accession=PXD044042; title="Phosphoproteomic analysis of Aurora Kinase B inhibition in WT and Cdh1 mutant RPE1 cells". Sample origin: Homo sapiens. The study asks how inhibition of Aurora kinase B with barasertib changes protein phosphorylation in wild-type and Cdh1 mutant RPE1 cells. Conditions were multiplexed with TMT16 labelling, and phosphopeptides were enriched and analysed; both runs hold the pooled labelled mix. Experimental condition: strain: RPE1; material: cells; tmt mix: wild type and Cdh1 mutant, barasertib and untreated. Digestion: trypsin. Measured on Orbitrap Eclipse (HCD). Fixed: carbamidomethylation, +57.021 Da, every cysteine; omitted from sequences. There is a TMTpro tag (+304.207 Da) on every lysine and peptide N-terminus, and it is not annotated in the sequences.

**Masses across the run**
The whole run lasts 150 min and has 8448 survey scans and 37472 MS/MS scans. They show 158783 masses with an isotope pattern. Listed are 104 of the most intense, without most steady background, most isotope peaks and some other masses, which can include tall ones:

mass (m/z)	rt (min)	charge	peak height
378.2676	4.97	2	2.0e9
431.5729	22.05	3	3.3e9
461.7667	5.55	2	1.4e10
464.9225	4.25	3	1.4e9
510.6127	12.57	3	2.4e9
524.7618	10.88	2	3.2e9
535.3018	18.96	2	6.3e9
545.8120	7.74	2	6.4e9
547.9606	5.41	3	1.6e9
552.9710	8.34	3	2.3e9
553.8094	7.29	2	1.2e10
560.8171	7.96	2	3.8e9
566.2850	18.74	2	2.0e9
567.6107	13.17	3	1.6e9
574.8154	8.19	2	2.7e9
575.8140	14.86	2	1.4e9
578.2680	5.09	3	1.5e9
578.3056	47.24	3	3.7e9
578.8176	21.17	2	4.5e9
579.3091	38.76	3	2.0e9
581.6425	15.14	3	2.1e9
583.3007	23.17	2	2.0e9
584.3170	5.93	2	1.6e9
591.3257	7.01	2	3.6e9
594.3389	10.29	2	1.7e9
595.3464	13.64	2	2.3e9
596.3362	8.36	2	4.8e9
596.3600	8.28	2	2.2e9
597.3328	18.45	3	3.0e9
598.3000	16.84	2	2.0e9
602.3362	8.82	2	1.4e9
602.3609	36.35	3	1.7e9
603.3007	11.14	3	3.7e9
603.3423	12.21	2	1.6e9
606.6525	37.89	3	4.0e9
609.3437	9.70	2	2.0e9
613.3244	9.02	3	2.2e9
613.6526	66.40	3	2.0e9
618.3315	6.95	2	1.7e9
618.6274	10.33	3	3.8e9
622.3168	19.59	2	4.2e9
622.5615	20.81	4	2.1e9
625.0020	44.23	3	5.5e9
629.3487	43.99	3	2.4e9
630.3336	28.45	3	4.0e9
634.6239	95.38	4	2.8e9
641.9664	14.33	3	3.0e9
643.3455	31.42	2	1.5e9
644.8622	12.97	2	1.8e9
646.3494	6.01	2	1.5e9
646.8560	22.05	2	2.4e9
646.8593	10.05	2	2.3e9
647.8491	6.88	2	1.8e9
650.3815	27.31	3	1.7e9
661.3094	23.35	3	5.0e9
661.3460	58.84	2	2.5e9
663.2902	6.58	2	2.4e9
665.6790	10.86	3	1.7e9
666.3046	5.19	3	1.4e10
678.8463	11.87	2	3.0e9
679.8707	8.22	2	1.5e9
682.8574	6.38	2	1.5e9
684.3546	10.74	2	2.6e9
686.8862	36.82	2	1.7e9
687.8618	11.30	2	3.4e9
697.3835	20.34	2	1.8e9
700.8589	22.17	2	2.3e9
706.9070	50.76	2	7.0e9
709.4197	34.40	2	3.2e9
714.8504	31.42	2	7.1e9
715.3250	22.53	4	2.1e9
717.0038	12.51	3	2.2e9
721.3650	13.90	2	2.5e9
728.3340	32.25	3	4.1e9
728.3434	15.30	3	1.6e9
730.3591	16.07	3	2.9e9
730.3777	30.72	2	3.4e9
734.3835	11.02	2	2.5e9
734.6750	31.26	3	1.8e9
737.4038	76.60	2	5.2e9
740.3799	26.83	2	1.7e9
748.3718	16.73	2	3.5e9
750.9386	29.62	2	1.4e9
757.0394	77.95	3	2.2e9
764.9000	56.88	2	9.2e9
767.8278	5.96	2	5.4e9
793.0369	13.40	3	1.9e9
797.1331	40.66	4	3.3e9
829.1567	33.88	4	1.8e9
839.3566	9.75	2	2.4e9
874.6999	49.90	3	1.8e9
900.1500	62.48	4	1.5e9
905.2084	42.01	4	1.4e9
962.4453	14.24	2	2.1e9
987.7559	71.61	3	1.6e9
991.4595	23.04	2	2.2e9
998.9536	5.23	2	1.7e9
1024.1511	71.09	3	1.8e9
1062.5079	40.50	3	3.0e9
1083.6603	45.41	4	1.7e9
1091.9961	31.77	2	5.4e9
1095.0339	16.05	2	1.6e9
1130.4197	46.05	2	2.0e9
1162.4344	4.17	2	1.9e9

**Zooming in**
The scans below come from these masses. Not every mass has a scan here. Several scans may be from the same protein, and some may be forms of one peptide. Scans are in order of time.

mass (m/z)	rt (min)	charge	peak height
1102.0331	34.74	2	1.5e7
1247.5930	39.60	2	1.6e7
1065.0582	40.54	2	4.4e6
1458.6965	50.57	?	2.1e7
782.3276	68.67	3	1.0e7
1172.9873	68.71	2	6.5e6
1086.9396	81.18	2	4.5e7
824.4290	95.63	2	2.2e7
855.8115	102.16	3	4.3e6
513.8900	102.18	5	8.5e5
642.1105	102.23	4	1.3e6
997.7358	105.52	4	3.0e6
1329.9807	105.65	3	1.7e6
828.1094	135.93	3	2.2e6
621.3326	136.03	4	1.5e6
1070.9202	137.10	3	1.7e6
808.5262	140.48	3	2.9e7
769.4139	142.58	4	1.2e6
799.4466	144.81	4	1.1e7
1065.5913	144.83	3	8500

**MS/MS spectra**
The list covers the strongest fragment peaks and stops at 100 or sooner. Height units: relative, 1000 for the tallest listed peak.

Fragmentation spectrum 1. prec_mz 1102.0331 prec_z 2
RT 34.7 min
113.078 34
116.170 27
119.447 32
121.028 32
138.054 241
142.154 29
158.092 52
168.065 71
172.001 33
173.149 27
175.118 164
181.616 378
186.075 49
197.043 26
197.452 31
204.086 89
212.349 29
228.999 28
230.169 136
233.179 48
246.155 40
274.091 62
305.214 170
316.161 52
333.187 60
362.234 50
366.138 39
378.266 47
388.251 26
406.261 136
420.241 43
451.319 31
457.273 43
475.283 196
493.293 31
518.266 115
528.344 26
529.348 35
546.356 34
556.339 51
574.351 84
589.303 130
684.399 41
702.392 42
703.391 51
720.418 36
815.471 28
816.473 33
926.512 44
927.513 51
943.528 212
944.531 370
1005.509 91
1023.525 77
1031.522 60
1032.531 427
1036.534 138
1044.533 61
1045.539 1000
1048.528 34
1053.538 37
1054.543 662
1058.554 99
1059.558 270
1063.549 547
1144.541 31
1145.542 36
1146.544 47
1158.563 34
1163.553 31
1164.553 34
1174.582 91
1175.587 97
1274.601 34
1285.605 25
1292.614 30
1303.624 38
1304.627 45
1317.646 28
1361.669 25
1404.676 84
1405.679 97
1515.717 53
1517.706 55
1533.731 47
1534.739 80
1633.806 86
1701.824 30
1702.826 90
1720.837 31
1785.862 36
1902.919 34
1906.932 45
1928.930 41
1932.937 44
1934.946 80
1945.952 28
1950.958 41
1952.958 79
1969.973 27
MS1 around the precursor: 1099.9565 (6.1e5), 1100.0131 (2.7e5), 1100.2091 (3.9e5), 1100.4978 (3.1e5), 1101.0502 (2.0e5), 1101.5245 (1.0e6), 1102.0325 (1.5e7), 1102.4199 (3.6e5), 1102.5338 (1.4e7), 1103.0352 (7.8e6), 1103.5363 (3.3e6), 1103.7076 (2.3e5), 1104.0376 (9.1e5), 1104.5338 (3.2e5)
Peak identities:
* 175.12 = y_1
* 246.16 = y_2
* 333.19 = y_3
* 518.27 = y_5
* 589.30 = y_6
* 702.39 = y_7
* 815.47 = y_8
* 943.53 = y_9
* 1058.55 = y_10
* 406.26 = b_1
* 493.29 = b_2
* 720.42 = b_4
* 158.09 = y_1-NH3
* 316.16 = y_3-NH3
* 1285.61 = y_12-NH3
* 475.28 = b_2-H2O
* 574.35 = b_3-H2O
* 703.39 = b_4-NH3
* 378.27 = a_1
* 305.21 = intact tag
Top candidate: TSVQT[Phospho]EDDQLIAGQSAR (high)

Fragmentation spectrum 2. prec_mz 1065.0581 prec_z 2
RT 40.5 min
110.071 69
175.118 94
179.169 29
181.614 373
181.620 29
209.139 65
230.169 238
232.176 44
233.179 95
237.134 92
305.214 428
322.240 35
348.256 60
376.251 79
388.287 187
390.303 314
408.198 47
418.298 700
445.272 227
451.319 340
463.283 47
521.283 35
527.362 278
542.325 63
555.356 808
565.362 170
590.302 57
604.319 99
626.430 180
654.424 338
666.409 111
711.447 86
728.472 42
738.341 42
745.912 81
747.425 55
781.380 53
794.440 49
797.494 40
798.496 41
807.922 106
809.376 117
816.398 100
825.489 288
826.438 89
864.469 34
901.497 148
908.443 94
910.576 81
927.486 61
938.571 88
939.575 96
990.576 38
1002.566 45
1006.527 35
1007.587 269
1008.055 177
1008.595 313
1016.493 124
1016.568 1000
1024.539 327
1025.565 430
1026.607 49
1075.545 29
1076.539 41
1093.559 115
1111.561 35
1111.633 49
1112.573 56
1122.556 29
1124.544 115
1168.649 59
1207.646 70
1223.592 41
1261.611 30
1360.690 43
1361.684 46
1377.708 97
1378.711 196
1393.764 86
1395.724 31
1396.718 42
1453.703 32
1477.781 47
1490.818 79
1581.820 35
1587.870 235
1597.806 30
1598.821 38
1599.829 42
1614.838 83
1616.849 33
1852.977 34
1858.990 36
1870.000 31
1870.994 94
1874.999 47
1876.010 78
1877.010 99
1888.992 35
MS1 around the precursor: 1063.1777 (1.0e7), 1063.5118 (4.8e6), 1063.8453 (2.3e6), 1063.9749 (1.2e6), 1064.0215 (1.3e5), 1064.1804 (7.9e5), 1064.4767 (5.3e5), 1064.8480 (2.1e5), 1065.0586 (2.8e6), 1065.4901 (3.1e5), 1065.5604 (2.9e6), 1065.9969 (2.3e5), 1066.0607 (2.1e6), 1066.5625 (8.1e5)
Peak identities:
* 451.32 = y_1
* 565.36 = y_2
* 666.41 = y_3
* 826.44 = y_4
* 927.49 = y_5
* 1024.54 = y_6
* 738.34 = y_10++
* 418.30 = b_1
* 555.36 = b_2
* 654.42 = b_3
* 711.45 = b_4
* 825.49 = b_5
* 938.57 = b_6
* 1006.53 = y_6-H2O
* 1093.56 = y_7-H3PO4
* 1377.71 = y_10-H3PO4
* 1007.59 = b_7-H3PO4
* 390.30 = a_1
* 527.36 = a_2
* 626.43 = a_3
* 797.49 = a_5
* 910.58 = a_6
* 408.20 = int HVGN
* 110.07 = H immonium
* 305.21 = intact tag
* 798.50 = a_5 M+1
* 939.58 = b_6 M+1
* 1008.60 = b_7-H3PO4 M+1
Top candidate: LHVGNIS[Phospho]PTCTNK (high)

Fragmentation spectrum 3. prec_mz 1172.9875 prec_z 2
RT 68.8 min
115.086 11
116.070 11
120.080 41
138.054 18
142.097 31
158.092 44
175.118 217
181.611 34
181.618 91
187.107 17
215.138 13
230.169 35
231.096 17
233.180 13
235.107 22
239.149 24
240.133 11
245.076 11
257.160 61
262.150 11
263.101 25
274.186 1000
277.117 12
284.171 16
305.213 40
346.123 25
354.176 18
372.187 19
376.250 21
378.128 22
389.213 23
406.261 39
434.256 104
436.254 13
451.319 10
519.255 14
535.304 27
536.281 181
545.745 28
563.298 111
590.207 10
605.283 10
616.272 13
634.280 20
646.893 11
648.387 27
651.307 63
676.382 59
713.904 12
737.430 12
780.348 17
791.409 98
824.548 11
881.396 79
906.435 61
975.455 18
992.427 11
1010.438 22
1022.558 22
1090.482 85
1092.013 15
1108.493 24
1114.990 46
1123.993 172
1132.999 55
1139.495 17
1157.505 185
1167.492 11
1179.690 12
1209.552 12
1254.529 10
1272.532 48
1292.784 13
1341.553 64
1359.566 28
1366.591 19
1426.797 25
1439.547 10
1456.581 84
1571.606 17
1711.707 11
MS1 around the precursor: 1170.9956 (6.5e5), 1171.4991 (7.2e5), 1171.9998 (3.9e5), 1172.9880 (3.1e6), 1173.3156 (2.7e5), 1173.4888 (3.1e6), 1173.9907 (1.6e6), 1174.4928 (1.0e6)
Peak identities:
* 175.12 = y_1
* 274.19 = y_2
* 389.21 = y_3
* 536.28 = y_4
* 651.31 = y_5
* 780.35 = y_6
* 881.40 = y_7
* 1010.44 = y_8
* 1157.51 = y_9
* 1272.53 = y_10
* 434.26 = b_1
* 563.30 = b_2
* 676.38 = b_3
* 791.41 = b_4
* 906.44 = b_5
* 158.09 = y_1-NH3
* 257.16 = y_2-NH3
* 372.19 = y_3-NH3
* 519.26 = y_4-NH3
* 634.28 = y_5-NH3
* 992.43 = y_8-H2O
* 1139.50 = y_9-H2O
* 1254.53 = y_10-H2O
* 1341.55 = y_11-H3PO4
* 1456.58 = y_12-H3PO4
* 1571.61 = y_13-H3PO4
* 975.46 = b_6-H3PO4
* 1090.48 = b_7-H3PO4
* 1366.59 = b_9-H3PO4
* 1711.71 = b_12-H3PO4
* 406.26 = a_1
* 535.30 = a_2
* 648.39 = a_3
* 1123.99 = prec-H3PO4++
* 231.10 = int ET
* 235.11 = int DF-CO
* 245.08 = int ED
* 263.10 = int DF
* 277.12 = int FE
* 346.12 = int TED
* 378.13 = int DFD
* 120.08 = F immonium
* 305.21 = intact tag
Top candidate: EELDDS[Phospho]DFETEDFDVR (high)

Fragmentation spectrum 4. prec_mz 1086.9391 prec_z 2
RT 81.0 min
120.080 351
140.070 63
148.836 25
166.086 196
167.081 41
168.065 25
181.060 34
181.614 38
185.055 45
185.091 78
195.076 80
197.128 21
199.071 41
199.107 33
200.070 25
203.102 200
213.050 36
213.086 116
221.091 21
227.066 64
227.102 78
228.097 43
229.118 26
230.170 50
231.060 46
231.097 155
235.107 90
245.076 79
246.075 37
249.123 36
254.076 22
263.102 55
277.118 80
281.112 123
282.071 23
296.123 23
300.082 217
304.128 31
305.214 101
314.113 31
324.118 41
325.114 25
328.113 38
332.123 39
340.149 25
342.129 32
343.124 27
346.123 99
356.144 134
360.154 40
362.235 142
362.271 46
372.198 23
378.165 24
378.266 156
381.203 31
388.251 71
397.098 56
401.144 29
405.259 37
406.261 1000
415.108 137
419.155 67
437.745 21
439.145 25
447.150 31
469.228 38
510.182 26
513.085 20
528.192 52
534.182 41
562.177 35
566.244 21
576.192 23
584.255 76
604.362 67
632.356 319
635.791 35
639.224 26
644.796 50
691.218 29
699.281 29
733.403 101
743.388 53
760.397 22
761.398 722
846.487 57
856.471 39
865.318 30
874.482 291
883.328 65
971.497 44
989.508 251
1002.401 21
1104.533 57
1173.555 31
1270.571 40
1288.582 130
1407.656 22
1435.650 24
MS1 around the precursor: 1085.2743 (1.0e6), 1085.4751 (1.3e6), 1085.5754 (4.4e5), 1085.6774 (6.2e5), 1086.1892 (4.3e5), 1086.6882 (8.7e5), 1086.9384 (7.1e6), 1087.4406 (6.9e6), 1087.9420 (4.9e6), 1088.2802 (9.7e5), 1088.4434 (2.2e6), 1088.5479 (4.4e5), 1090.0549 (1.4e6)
Peak identities:
* 166.09 = y_1
* 281.11 = y_2
* 406.26 = b_1
* 632.36 = b_3
* 761.40 = b_4
* 874.48 = b_5
* 989.51 = b_6
* 1104.53 = b_7
* 263.10 = y_2-H2O
* 743.39 = b_4-H2O
* 856.47 = b_5-H2O
* 971.50 = b_6-H2O
* 1173.56 = b_8-H3PO4
* 1288.58 = b_9-H3PO4
* 1435.65 = b_10-H3PO4
* 378.27 = a_1
* 604.36 = a_3
* 733.40 = a_4
* 846.49 = a_5
* 199.11 = int PE-CO
* 203.10 = int ET-CO
* 213.09 = int ET-H2O
* 227.07 = int ED-H2O
* 227.10 = int PE
* 229.12 = int LD
* 231.06 = int DD
* 231.10 = int ET
* 245.08 = int ED
* 249.12 = int FE-CO
* 277.12 = int FE
* 328.11 = int TED-H2O
* 346.12 = int TED
* 356.14 = int PEE
* 360.15 = int FET-H2O
* 378.17 = int FET
* 469.23 = int PEEL
* 513.09 = int DDS[Phospho]D
* 584.26 = int PEELD
* 699.28 = int PEELDD
* 120.08 = F immonium
* 305.21 = intact tag
Top candidate: TPEELDDS[Phospho]DFETEDF (high)

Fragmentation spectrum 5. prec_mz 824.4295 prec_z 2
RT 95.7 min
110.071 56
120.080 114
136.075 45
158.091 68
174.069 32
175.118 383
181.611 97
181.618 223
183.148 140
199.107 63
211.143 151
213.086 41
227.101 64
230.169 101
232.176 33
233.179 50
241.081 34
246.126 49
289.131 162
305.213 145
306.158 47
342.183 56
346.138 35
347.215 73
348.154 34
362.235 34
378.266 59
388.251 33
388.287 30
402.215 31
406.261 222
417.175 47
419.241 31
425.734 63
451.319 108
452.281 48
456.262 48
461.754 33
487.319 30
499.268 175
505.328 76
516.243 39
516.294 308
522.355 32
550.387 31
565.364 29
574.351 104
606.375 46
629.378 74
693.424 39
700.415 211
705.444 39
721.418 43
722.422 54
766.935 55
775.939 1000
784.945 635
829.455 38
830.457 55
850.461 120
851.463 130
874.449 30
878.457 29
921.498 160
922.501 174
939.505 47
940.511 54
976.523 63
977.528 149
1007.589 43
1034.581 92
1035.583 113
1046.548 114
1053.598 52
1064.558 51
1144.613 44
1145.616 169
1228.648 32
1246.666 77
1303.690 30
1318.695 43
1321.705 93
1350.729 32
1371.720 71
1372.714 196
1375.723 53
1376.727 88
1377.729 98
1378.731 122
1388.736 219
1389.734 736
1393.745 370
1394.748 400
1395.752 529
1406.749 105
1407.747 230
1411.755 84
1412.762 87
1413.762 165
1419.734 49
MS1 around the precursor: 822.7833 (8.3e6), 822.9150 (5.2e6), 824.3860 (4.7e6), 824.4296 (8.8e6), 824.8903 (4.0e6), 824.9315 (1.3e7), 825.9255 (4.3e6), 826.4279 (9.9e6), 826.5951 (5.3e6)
Peak identities:
* 175.12 = y_1
* 306.16 = y_2
* 419.24 = y_3
* 516.29 = y_4
* 629.38 = y_5
* 700.42 = y_6
* 829.46 = y_7
* 976.52 = y_8
* 406.26 = b_1
* 505.33 = b_2
* 158.09 = y_1-NH3
* 289.13 = y_2-NH3
* 402.22 = y_3-NH3
* 499.27 = y_4-NH3
* 1144.61 = y_10-H3PO4
* 487.32 = b_2-H2O
* 574.35 = b_3-H3PO4
* 721.42 = b_4-H3PO4
* 850.46 = b_5-H3PO4
* 921.50 = b_6-H3PO4
* 1034.58 = b_7-H3PO4
* 378.27 = a_1
* 342.18 = int PIM
* 348.15 = int FEA
* 120.08 = F immonium
* 305.21 = intact tag
* 851.46 = b_5-H3PO4 M+1
* 922.50 = b_6-H3PO4 M+1
* 1035.58 = b_7-H3PO4 M+1
Top candidate: TVS[Phospho]FEALPIMR (high)

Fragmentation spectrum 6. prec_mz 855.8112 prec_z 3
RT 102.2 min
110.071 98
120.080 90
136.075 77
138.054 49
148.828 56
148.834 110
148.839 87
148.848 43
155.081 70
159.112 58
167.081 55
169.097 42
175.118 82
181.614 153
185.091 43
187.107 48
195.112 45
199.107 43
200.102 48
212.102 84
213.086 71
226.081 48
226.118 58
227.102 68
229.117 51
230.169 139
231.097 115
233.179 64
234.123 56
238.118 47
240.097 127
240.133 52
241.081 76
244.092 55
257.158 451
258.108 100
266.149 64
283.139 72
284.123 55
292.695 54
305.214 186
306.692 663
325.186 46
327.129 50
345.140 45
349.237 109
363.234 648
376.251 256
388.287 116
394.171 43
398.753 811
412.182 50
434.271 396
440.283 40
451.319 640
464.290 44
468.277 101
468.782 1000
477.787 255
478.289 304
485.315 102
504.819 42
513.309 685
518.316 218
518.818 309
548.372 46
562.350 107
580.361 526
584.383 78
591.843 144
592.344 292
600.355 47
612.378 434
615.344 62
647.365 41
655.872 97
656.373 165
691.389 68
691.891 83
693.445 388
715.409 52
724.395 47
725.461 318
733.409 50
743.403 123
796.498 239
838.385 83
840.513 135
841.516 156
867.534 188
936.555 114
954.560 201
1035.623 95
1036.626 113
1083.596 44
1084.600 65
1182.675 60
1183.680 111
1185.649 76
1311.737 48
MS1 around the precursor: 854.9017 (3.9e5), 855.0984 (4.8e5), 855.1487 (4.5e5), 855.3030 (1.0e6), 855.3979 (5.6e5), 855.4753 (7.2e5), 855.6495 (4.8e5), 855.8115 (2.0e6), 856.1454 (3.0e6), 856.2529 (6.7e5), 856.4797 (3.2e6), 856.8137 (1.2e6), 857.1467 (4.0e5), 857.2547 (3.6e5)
Peak identities:
* 451.32 = y_1
* 580.36 = y_2
* 693.45 = y_3
* 840.51 = y_4
* 1083.60 = y_6
* 376.25 = b_1
* 513.31 = b_2
* 257.16 = b_2++
* 612.38 = b_3
* 306.69 = b_3++
* 725.46 = b_4
* 363.23 = b_4++
* 796.50 = b_5
* 398.75 = b_5++
* 867.53 = b_6
* 434.27 = b_6++
* 954.56 = b_7
* 477.79 = b_7++
* 1182.68 = b_9
* 591.84 = b_9++
* 655.87 = b_10++
* 691.39 = b_11++
* 562.35 = y_2-H2O
* 936.56 = b_7-H2O
* 468.78 = b_7-H2O++
* 1035.62 = b_8-H2O
* 518.32 = b_8-H2O++
* 485.32 = a_2
* 584.38 = a_3
* 159.11 = int SV-CO
* 169.10 = int SV-H2O
* 187.11 = int SV
* 200.10 = int QA
* 213.09 = int TE-H2O
* 226.08 = int EN-H2O
* 229.12 = int VE
* 231.10 = int TE
* 240.10 = int EQ-H2O
* 244.09 = int EN
* 258.11 = int EQ
* 327.13 = int TEN-H2O
* 345.14 = int TEN
* 110.07 = H immonium
* 120.08 = F immonium
* 305.21 = intact tag
* 478.29 = b_7++ M+1
* 691.89 = b_11++ M+1
* 1036.63 = b_8-H2O M+1
Top candidate: AHVLAASVEQATENFLEK (fairly high)

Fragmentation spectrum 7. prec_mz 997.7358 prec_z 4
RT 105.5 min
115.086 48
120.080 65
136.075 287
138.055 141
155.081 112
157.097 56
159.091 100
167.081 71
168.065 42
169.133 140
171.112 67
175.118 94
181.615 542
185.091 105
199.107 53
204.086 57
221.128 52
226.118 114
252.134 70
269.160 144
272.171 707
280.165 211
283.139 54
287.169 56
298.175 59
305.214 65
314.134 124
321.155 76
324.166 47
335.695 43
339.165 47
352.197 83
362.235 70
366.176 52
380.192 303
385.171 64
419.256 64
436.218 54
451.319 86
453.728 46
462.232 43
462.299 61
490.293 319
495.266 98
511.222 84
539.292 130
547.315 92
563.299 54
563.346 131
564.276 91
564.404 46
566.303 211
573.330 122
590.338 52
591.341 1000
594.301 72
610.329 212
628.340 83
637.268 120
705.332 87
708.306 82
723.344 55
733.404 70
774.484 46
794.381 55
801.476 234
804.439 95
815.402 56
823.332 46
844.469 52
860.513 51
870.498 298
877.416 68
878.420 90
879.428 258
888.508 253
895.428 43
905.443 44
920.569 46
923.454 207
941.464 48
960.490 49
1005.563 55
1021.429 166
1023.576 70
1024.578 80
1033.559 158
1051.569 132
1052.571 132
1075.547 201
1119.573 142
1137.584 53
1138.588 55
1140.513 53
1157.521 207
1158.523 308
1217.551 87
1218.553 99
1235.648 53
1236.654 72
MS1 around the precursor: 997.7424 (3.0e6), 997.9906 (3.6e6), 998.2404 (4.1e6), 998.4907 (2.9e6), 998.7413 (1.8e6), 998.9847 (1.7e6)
Peak identities:
* 175.12 = y_1
* 272.17 = y_2
* 637.27 = y_5
* 708.31 = y_6
* 823.33 = y_7
* 1021.43 = y_9
* 511.22 = y_9++
* 1217.55 = y_11
* 362.24 = b_1
* 419.26 = b_2
* 490.29 = b_3
* 591.34 = b_4
* 801.48 = b_6
* 888.51 = b_7
* 1051.57 = b_8
* 1235.65 = b_10
* 539.29 = y_5-H3PO4
* 610.33 = y_6-H3PO4
* 923.45 = y_9-H3PO4
* 462.23 = y_9-H3PO4++
* 1119.57 = y_11-H3PO4
* 573.33 = b_4-H2O
* 870.50 = b_7-H2O
* 1033.56 = b_8-H2O
* 462.30 = a_3
* 563.35 = a_4
* 860.51 = a_7
* 1023.58 = a_8
* 155.08 = int PG
* 157.10 = int PS-CO
* 167.08 = int PS-H2O
* 171.11 = int TP-CO
* 185.09 = int PS
* 199.11 = int TP
* 226.12 = int PQ
* 252.13 = int PGP
* 280.17 = int PLS-H2O
* 283.14 = int GPQ
* 298.18 = int PLS
* 314.13 = int PTD
* 339.17 = int PSPG
* 380.19 = int PGPQ
* 385.17 = int PTDA
* 436.22 = int PSPGP
* 564.28 = int PSPGPQ
* 120.08 = F immonium
* 136.08 = Y immonium
* 159.09 = W immonium
* 305.21 = intact tag
* 1024.58 = a_8 M+1
* 1052.57 = b_8 M+1
* 1218.55 = y_11 M+1
* 1236.65 = b_10 M+1
Top candidate: GGATPLSYPSPGPQPPGPSWTATFDPVPTDAPTS[Phospho]PR (fairly high); GGATPLSYPSPGPQPPGPSWTATFDPVPTDAPT[Phospho]SPR (very low)

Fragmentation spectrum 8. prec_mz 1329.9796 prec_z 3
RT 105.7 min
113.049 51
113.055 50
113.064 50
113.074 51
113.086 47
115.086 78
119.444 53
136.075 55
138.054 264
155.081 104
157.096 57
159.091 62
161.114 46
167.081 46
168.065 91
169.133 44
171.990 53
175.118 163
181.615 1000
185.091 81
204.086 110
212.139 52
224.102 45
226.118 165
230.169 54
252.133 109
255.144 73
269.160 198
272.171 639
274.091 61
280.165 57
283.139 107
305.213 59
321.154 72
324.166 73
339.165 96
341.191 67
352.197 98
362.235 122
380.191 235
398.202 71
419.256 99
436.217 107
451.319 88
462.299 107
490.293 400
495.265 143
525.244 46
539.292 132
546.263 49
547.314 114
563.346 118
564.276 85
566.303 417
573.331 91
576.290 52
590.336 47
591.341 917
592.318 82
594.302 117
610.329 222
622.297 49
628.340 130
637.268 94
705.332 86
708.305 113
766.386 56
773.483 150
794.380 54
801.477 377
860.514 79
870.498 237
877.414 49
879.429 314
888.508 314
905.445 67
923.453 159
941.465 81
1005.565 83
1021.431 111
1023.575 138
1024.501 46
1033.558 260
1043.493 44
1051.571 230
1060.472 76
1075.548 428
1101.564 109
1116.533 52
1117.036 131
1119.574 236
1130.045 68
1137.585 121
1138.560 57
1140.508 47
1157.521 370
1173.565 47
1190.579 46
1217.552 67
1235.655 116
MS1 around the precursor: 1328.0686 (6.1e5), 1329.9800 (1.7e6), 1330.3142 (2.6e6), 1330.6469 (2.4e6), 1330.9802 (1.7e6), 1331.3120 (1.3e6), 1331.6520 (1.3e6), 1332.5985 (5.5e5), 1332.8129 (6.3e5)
Same neutral mass as scan 7, at another charge and at about the same time. Recurring here: that scan's b_8, b_10, y_1, y_2, y_5, y_6, y_9 and y_11.
Peak identities:
* 175.12 = y_1
* 272.17 = y_2
* 637.27 = y_5
* 708.31 = y_6
* 1021.43 = y_9
* 1217.55 = y_11
* 362.24 = b_1
* 419.26 = b_2
* 490.29 = b_3
* 591.34 = b_4
* 801.48 = b_6
* 888.51 = b_7
* 1051.57 = b_8
* 1235.66 = b_10
* 255.14 = y_2-NH3
* 341.19 = y_3-H3PO4
* 539.29 = y_5-H3PO4
* 610.33 = y_6-H3PO4
* 923.45 = y_9-H3PO4
* 1119.57 = y_11-H3PO4
* 573.33 = b_4-H2O
* 870.50 = b_7-H2O
* 1033.56 = b_8-H2O
* 462.30 = a_3
* 563.35 = a_4
* 773.48 = a_6
* 860.51 = a_7
* 1023.58 = a_8
* 155.08 = int PG
* 157.10 = int PS-CO
* 167.08 = int PS-H2O
* 185.09 = int PS
* 226.12 = int PQ
* 252.13 = int PGP
* 283.14 = int GPQ
* 339.17 = int PSPG
* 380.19 = int PGPQ
* 436.22 = int PSPGP
* 525.24 = int PGPSW
* 564.28 = int PSPGPQ
* 622.30 = int PPGPSW
* 136.08 = Y immonium
* 159.09 = W immonium
* 305.21 = intact tag
Top candidate: GGATPLSYPSPGPQPPGPSWTATFDPVPTDAPTS[Phospho]PR (fairly high)

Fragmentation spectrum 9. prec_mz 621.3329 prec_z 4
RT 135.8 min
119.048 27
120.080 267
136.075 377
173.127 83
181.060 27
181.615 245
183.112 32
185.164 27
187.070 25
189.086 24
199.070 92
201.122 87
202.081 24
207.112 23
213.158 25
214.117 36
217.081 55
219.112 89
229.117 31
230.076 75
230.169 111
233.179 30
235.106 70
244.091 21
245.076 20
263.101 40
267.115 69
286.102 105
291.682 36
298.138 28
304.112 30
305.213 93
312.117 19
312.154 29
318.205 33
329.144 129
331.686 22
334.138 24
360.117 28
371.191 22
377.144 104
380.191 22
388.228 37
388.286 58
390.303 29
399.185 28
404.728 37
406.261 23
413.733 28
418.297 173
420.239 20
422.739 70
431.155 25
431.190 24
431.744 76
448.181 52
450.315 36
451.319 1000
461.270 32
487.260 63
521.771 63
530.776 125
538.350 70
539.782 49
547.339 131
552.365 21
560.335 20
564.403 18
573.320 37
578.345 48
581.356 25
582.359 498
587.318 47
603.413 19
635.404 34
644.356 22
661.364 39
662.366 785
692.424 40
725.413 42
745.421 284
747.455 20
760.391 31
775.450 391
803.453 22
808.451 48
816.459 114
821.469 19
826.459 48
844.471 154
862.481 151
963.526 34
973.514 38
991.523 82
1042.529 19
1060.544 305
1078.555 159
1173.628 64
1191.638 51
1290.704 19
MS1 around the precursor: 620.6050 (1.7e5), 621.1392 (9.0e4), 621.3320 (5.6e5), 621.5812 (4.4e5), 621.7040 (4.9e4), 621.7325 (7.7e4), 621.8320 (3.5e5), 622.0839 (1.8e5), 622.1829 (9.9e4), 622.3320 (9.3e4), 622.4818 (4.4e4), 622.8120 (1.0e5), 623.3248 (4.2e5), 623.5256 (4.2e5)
Peak identities:
* 451.32 = y_1
* 582.36 = y_2
* 291.68 = y_2++
* 745.42 = y_3
* 816.46 = y_4
* 963.53 = y_5
* 539.78 = y_6++
* 418.30 = b_1
* 547.34 = b_2
* 662.37 = b_3
* 775.45 = b_4
* 862.48 = b_5
* 991.52 = b_6
* 1078.56 = b_7
* 1191.64 = b_8
* 1290.70 = b_9
* 530.78 = y_6-H2O++
* 644.36 = b_3-H2O
* 844.47 = b_5-H2O
* 973.51 = b_6-H2O
* 1060.54 = b_7-H2O
* 1173.63 = b_8-H2O
* 390.30 = a_1
* 747.46 = a_4
* 173.13 = int LS-CO
* 183.11 = int LS-H2O
* 185.16 = int IV-CO
* 189.09 = int SE-CO
* 199.07 = int SE-H2O
* 201.12 = int LS
* 202.08 = int ND-CO
* 207.11 = int AY-CO
* 213.16 = int IV
* 214.12 = int VN
* 217.08 = int SE
* 219.11 = int FA
* 229.12 = int DL
* 230.08 = int ND
* 235.11 = int AY
* 245.08 = int ED
* 263.10 = int DF
* 286.10 = int SES-H2O
* 304.11 = int SES
* 329.14 = int VND
* 334.14 = int DFA
* 377.14 = int NDF
* 448.18 = int NDFA
* 120.08 = F immonium
* 136.08 = Y immonium
* 305.21 = intact tag
Top candidate: LEDLSESIVNDFAYMK (high)

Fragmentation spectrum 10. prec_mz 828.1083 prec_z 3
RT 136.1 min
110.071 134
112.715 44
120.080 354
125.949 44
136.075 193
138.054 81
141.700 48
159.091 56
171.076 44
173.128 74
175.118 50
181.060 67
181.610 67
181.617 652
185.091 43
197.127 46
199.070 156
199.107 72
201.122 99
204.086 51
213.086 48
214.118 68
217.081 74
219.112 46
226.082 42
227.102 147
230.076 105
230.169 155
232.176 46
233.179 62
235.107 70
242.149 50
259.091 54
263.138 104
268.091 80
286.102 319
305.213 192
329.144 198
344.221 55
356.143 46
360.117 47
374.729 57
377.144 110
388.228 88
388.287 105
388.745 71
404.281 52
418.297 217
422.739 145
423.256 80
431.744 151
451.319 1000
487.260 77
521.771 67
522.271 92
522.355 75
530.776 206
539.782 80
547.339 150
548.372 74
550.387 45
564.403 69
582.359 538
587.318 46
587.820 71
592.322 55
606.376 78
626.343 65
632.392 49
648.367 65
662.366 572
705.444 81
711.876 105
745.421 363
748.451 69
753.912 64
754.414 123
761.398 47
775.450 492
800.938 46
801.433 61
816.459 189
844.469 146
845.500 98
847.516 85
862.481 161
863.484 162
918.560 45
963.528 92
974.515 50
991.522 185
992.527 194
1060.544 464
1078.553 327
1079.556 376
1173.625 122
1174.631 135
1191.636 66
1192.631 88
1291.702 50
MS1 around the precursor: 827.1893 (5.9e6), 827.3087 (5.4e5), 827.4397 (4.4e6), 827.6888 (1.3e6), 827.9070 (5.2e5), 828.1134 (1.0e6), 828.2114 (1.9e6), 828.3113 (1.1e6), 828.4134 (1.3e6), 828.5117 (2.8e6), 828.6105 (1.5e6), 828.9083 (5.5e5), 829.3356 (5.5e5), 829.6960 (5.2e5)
The same neutral mass as scan 9, at another charge and at about the same time. Shared peaks include that scan's b_7, b_8, y_1, y_2, y_3, y_4, y_5 and y_6++.
Peak identities:
* 451.32 = y_1
* 582.36 = y_2
* 745.42 = y_3
* 816.46 = y_4
* 963.53 = y_5
* 539.78 = y_6++
* 418.30 = b_1
* 547.34 = b_2
* 662.37 = b_3
* 775.45 = b_4
* 862.48 = b_5
* 991.52 = b_6
* 1078.55 = b_7
* 1191.64 = b_8
* 530.78 = y_6-H2O++
* 844.47 = b_5-H2O
* 1060.54 = b_7-H2O
* 1173.63 = b_8-H2O
* 173.13 = int LS-CO
* 199.07 = int SE-H2O
* 201.12 = int LS
* 214.12 = int VN
* 217.08 = int SE
* 219.11 = int FA
* 230.08 = int ND
* 235.11 = int AY
* 329.14 = int VND
* 377.14 = int NDF
* 120.08 = F immonium
* 136.08 = Y immonium
* 305.21 = intact tag
* 863.48 = b_5 M+1
* 992.53 = b_6 M+1
* 1079.56 = b_7 M+1
* 1174.63 = b_8-H2O M+1
* 1192.63 = b_8 M+1
Top candidate: LEDLSESIVNDFAYMK (high)

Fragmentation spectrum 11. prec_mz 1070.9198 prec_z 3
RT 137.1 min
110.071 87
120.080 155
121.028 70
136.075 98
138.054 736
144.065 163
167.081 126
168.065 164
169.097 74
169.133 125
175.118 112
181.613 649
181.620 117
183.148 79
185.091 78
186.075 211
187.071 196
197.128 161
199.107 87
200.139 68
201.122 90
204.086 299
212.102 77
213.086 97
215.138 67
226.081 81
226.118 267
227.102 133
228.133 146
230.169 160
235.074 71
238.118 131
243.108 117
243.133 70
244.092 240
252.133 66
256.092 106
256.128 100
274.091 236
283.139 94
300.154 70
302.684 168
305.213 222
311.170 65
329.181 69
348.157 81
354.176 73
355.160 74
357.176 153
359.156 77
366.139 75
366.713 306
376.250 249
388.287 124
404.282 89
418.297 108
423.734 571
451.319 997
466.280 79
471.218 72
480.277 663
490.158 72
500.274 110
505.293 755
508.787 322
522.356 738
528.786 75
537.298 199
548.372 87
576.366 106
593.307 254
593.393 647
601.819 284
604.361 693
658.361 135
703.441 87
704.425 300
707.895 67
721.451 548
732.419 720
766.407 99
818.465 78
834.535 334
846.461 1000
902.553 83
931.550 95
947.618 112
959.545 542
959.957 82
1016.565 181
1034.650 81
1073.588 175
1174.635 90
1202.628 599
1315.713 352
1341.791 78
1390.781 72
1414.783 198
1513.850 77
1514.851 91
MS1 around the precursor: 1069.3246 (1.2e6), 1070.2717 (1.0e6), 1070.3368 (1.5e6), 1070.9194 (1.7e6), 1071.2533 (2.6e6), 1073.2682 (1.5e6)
Peak identities:
* 451.32 = y_1
* 522.36 = y_2
* 593.39 = y_3
* 721.45 = y_4
* 834.54 = y_5
* 947.62 = y_6
* 1034.65 = y_7
* 376.25 = b_1
* 505.29 = b_2
* 604.36 = b_3
* 732.42 = b_4
* 846.46 = b_5
* 959.55 = b_6
* 1016.57 = b_7
* 1073.59 = b_8
* 1202.63 = b_9
* 1315.71 = b_10
* 1414.78 = b_11
* 1513.85 = b_12
* 703.44 = y_4-H2O
* 704.43 = y_4-NH3
* 1390.78 = y_11-CH4SO
* 1174.64 = y_21-NH3++
* 576.37 = a_3
* 818.47 = a_5
* 931.55 = a_6
* 187.07 = int GE
* 200.14 = int VQ-CO
* 201.12 = int SL
* 215.14 = int EL-CO
* 226.08 = int GGE-H2O
* 228.13 = int VQ
* 235.07 = int M[Oxidation]S
* 243.11 = int QN
* 243.13 = int EL
* 244.09 = int GGE
* 300.15 = int GEL
* 348.16 = int M[Oxidation]SL
* 357.18 = int EVQ
* 359.16 = int SGVD
* 471.22 = int EVQN
* 305.21 = intact tag
* 1514.85 = b_12 M+1
Top candidate: AEVQNLGGELVVSGVDSAM[Oxidation]SLIQAAK (high)

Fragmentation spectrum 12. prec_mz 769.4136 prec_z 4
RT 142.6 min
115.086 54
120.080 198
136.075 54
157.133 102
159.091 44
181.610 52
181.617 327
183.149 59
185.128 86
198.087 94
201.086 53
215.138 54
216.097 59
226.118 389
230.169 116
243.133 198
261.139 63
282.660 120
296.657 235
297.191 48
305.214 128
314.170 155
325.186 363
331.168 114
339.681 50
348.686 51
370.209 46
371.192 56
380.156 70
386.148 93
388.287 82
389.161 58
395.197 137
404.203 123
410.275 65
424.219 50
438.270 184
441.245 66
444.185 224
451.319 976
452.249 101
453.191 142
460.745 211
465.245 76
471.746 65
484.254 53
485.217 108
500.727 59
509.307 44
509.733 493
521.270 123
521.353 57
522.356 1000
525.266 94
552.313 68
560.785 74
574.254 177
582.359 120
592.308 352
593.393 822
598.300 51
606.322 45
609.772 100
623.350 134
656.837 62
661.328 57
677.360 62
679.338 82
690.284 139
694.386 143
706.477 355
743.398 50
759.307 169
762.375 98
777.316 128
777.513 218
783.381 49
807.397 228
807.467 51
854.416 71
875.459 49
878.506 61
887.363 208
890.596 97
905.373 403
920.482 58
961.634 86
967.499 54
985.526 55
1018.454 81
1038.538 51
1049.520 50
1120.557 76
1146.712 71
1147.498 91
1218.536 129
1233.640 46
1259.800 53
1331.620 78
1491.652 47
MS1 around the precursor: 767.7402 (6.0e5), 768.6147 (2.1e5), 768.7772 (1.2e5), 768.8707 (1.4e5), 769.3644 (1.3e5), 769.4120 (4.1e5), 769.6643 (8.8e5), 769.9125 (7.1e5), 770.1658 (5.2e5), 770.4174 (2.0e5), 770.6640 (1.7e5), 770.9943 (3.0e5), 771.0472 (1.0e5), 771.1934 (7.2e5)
Peak identities:
* 451.32 = y_1
* 522.36 = y_2
* 593.39 = y_3
* 706.48 = y_4
* 777.51 = y_5
* 890.60 = y_6
* 961.63 = y_7
* 1146.71 = y_9
* 1259.80 = y_10
* 452.25 = b_1
* 690.28 = b_3
* 777.32 = b_4
* 905.37 = b_5
* 1018.45 = b_6
* 1147.50 = b_7
* 1218.54 = b_8
* 1331.62 = b_9
* 1491.65 = b_10
* 521.27 = b_2-H3PO4
* 592.31 = b_3-H3PO4
* 679.34 = b_4-H3PO4
* 759.31 = b_4-H2O
* 807.40 = b_5-H3PO4
* 887.36 = b_5-H2O
* 920.48 = b_6-H3PO4
* 1049.52 = b_7-H3PO4
* 1120.56 = b_8-H3PO4
* 1233.64 = b_9-H3PO4
* 157.13 = int AL-CO
* 185.13 = int AL
* 198.09 = int SQ-H2O
* 201.09 = int EA
* 215.14 = int LE-CO
* 216.10 = int SQ
* 226.12 = int PQ
* 243.13 = int LE
* 314.17 = int LEA
* 325.19 = int PQV
* 370.21 = int INAA
* 371.19 = int QLE
* 386.15 = int CPQ
* 438.27 = int PQVI
* 485.22 = int CPQV
* 552.31 = int PQVIN
* 623.35 = int PQVINA
* 305.21 = intact tag
Top candidate: M[Oxidation]S[Phospho]ASQLEALCPQVINAALALAAK (high)

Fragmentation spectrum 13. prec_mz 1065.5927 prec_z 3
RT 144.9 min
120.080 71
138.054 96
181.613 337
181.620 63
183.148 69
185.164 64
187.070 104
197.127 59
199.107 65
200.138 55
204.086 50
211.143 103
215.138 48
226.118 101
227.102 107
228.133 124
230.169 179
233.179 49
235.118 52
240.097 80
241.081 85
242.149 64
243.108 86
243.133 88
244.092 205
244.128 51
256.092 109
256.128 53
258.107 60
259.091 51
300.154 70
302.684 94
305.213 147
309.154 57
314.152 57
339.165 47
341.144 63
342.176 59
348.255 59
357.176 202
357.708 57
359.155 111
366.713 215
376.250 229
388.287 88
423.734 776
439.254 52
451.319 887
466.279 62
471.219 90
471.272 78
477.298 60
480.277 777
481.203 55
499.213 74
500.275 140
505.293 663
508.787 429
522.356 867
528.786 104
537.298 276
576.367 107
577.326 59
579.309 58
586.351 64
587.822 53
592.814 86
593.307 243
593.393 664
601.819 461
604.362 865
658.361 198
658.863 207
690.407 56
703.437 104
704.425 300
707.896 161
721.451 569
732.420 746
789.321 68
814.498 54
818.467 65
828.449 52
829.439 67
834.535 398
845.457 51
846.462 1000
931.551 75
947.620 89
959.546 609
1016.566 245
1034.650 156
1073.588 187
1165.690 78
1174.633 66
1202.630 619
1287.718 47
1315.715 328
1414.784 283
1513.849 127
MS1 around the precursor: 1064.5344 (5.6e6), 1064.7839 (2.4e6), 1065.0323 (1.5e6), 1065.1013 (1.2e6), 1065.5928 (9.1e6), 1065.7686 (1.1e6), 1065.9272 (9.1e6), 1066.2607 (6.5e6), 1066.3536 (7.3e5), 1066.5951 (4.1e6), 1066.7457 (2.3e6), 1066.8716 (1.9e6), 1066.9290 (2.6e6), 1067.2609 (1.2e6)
Against scan 11, the neutral mass is about 15.98 Da lighter. The peaks in common include that scan's b_12, y_1, y_2, y_3, y_4, y_5, y_6 and y_7.
Peak identities:
* 451.32 = y_1
* 522.36 = y_2
* 593.39 = y_3
* 721.45 = y_4
* 834.54 = y_5
* 947.62 = y_6
* 1034.65 = y_7
* 1165.69 = y_8
* 376.25 = b_1
* 505.29 = b_2
* 604.36 = b_3
* 732.42 = b_4
* 846.46 = b_5
* 959.55 = b_6
* 1016.57 = b_7
* 1073.59 = b_8
* 1202.63 = b_9
* 1315.72 = b_10
* 1414.78 = b_11
* 1513.85 = b_12
* 703.44 = y_4-H2O
* 704.43 = y_4-NH3
* 586.35 = b_3-H2O
* 828.45 = b_5-H2O
* 829.44 = b_5-NH3
* 348.26 = a_1
* 477.30 = a_2
* 576.37 = a_3
* 818.47 = a_5
* 931.55 = a_6
* 1174.63 = a_9
* 1287.72 = a_10
* 187.07 = int GE
* 200.14 = int VQ-CO
* 215.14 = int EL-CO
* 226.12 = int VSG-H2O
* 228.13 = int VQ
* 242.15 = int IQ
* 243.11 = int QN
* 243.13 = int EL
* 244.09 = int GGE
* 244.13 = int VSG
* 300.15 = int GEL
* 339.17 = int EVQ-H2O
* 342.18 = int VQN
* 357.18 = int EVQ
* 359.16 = int SGVD
* 471.22 = int EVQN
* 305.21 = intact tag
Top candidate: AEVQNLGGELVVSGVDSAMSLIQAAK (high)

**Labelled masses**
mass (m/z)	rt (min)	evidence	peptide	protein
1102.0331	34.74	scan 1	TSVQT[Phospho]EDDQLIAGQSAR	CTNNA1 (or a close relative)
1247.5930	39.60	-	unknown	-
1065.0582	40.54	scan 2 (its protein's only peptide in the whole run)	LHVGNIS[Phospho]PTCTNK	RBM4 (rests on one peptide)
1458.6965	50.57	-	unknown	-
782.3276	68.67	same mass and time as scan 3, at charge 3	EELDDS[Phospho]DFETEDFDVR	CTNNA1
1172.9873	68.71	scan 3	EELDDS[Phospho]DFETEDFDVR	CTNNA1
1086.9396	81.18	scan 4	TPEELDDS[Phospho]DFETEDF	CTNNA1
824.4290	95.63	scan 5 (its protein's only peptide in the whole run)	TVS[Phospho]FEALPIMR	ANKRD28 (rests on one peptide)
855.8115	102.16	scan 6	AHVLAASVEQATENFLEK	CTNNA1
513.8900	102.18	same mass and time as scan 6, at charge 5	AHVLAASVEQATENFLEK	CTNNA1
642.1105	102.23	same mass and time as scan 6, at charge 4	AHVLAASVEQATENFLEK	CTNNA1
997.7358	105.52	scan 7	GGATPLSYPSPGPQPPGPSWTATFDPVPTDAPTS[Phospho]PR (site uncertain)	PPP6R1
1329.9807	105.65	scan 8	GGATPLSYPSPGPQPPGPSWTATFDPVPTDAPTS[Phospho]PR	PPP6R1
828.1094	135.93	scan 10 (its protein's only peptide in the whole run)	LEDLSESIVNDFAYMK	TMED10 (rests on one peptide)
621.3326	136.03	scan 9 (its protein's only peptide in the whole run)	LEDLSESIVNDFAYMK	TMED10 (rests on one peptide)
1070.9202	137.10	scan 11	AEVQNLGGELVVSGVDSAM[Oxidation]SLIQAAK	CTNNA1
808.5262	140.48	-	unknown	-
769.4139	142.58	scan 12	M[Oxidation]S[Phospho]ASQLEALCPQVINAALALAAK	CTNNA1
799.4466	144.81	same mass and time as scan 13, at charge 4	AEVQNLGGELVVSGVDSAMSLIQAAK	CTNNA1
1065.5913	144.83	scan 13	AEVQNLGGELVVSGVDSAMSLIQAAK	CTNNA1

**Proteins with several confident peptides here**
- Scans 1, 3, 4, 6, 11, 12 and 13: 6 peptides of Catenin alpha-1 (CTNNA1, P35221). These scans cover residues 58-75, 452-474, 634-651, 654-670 and 798-823 of its 906 residues. 1 of the peptides could also come from a close relative.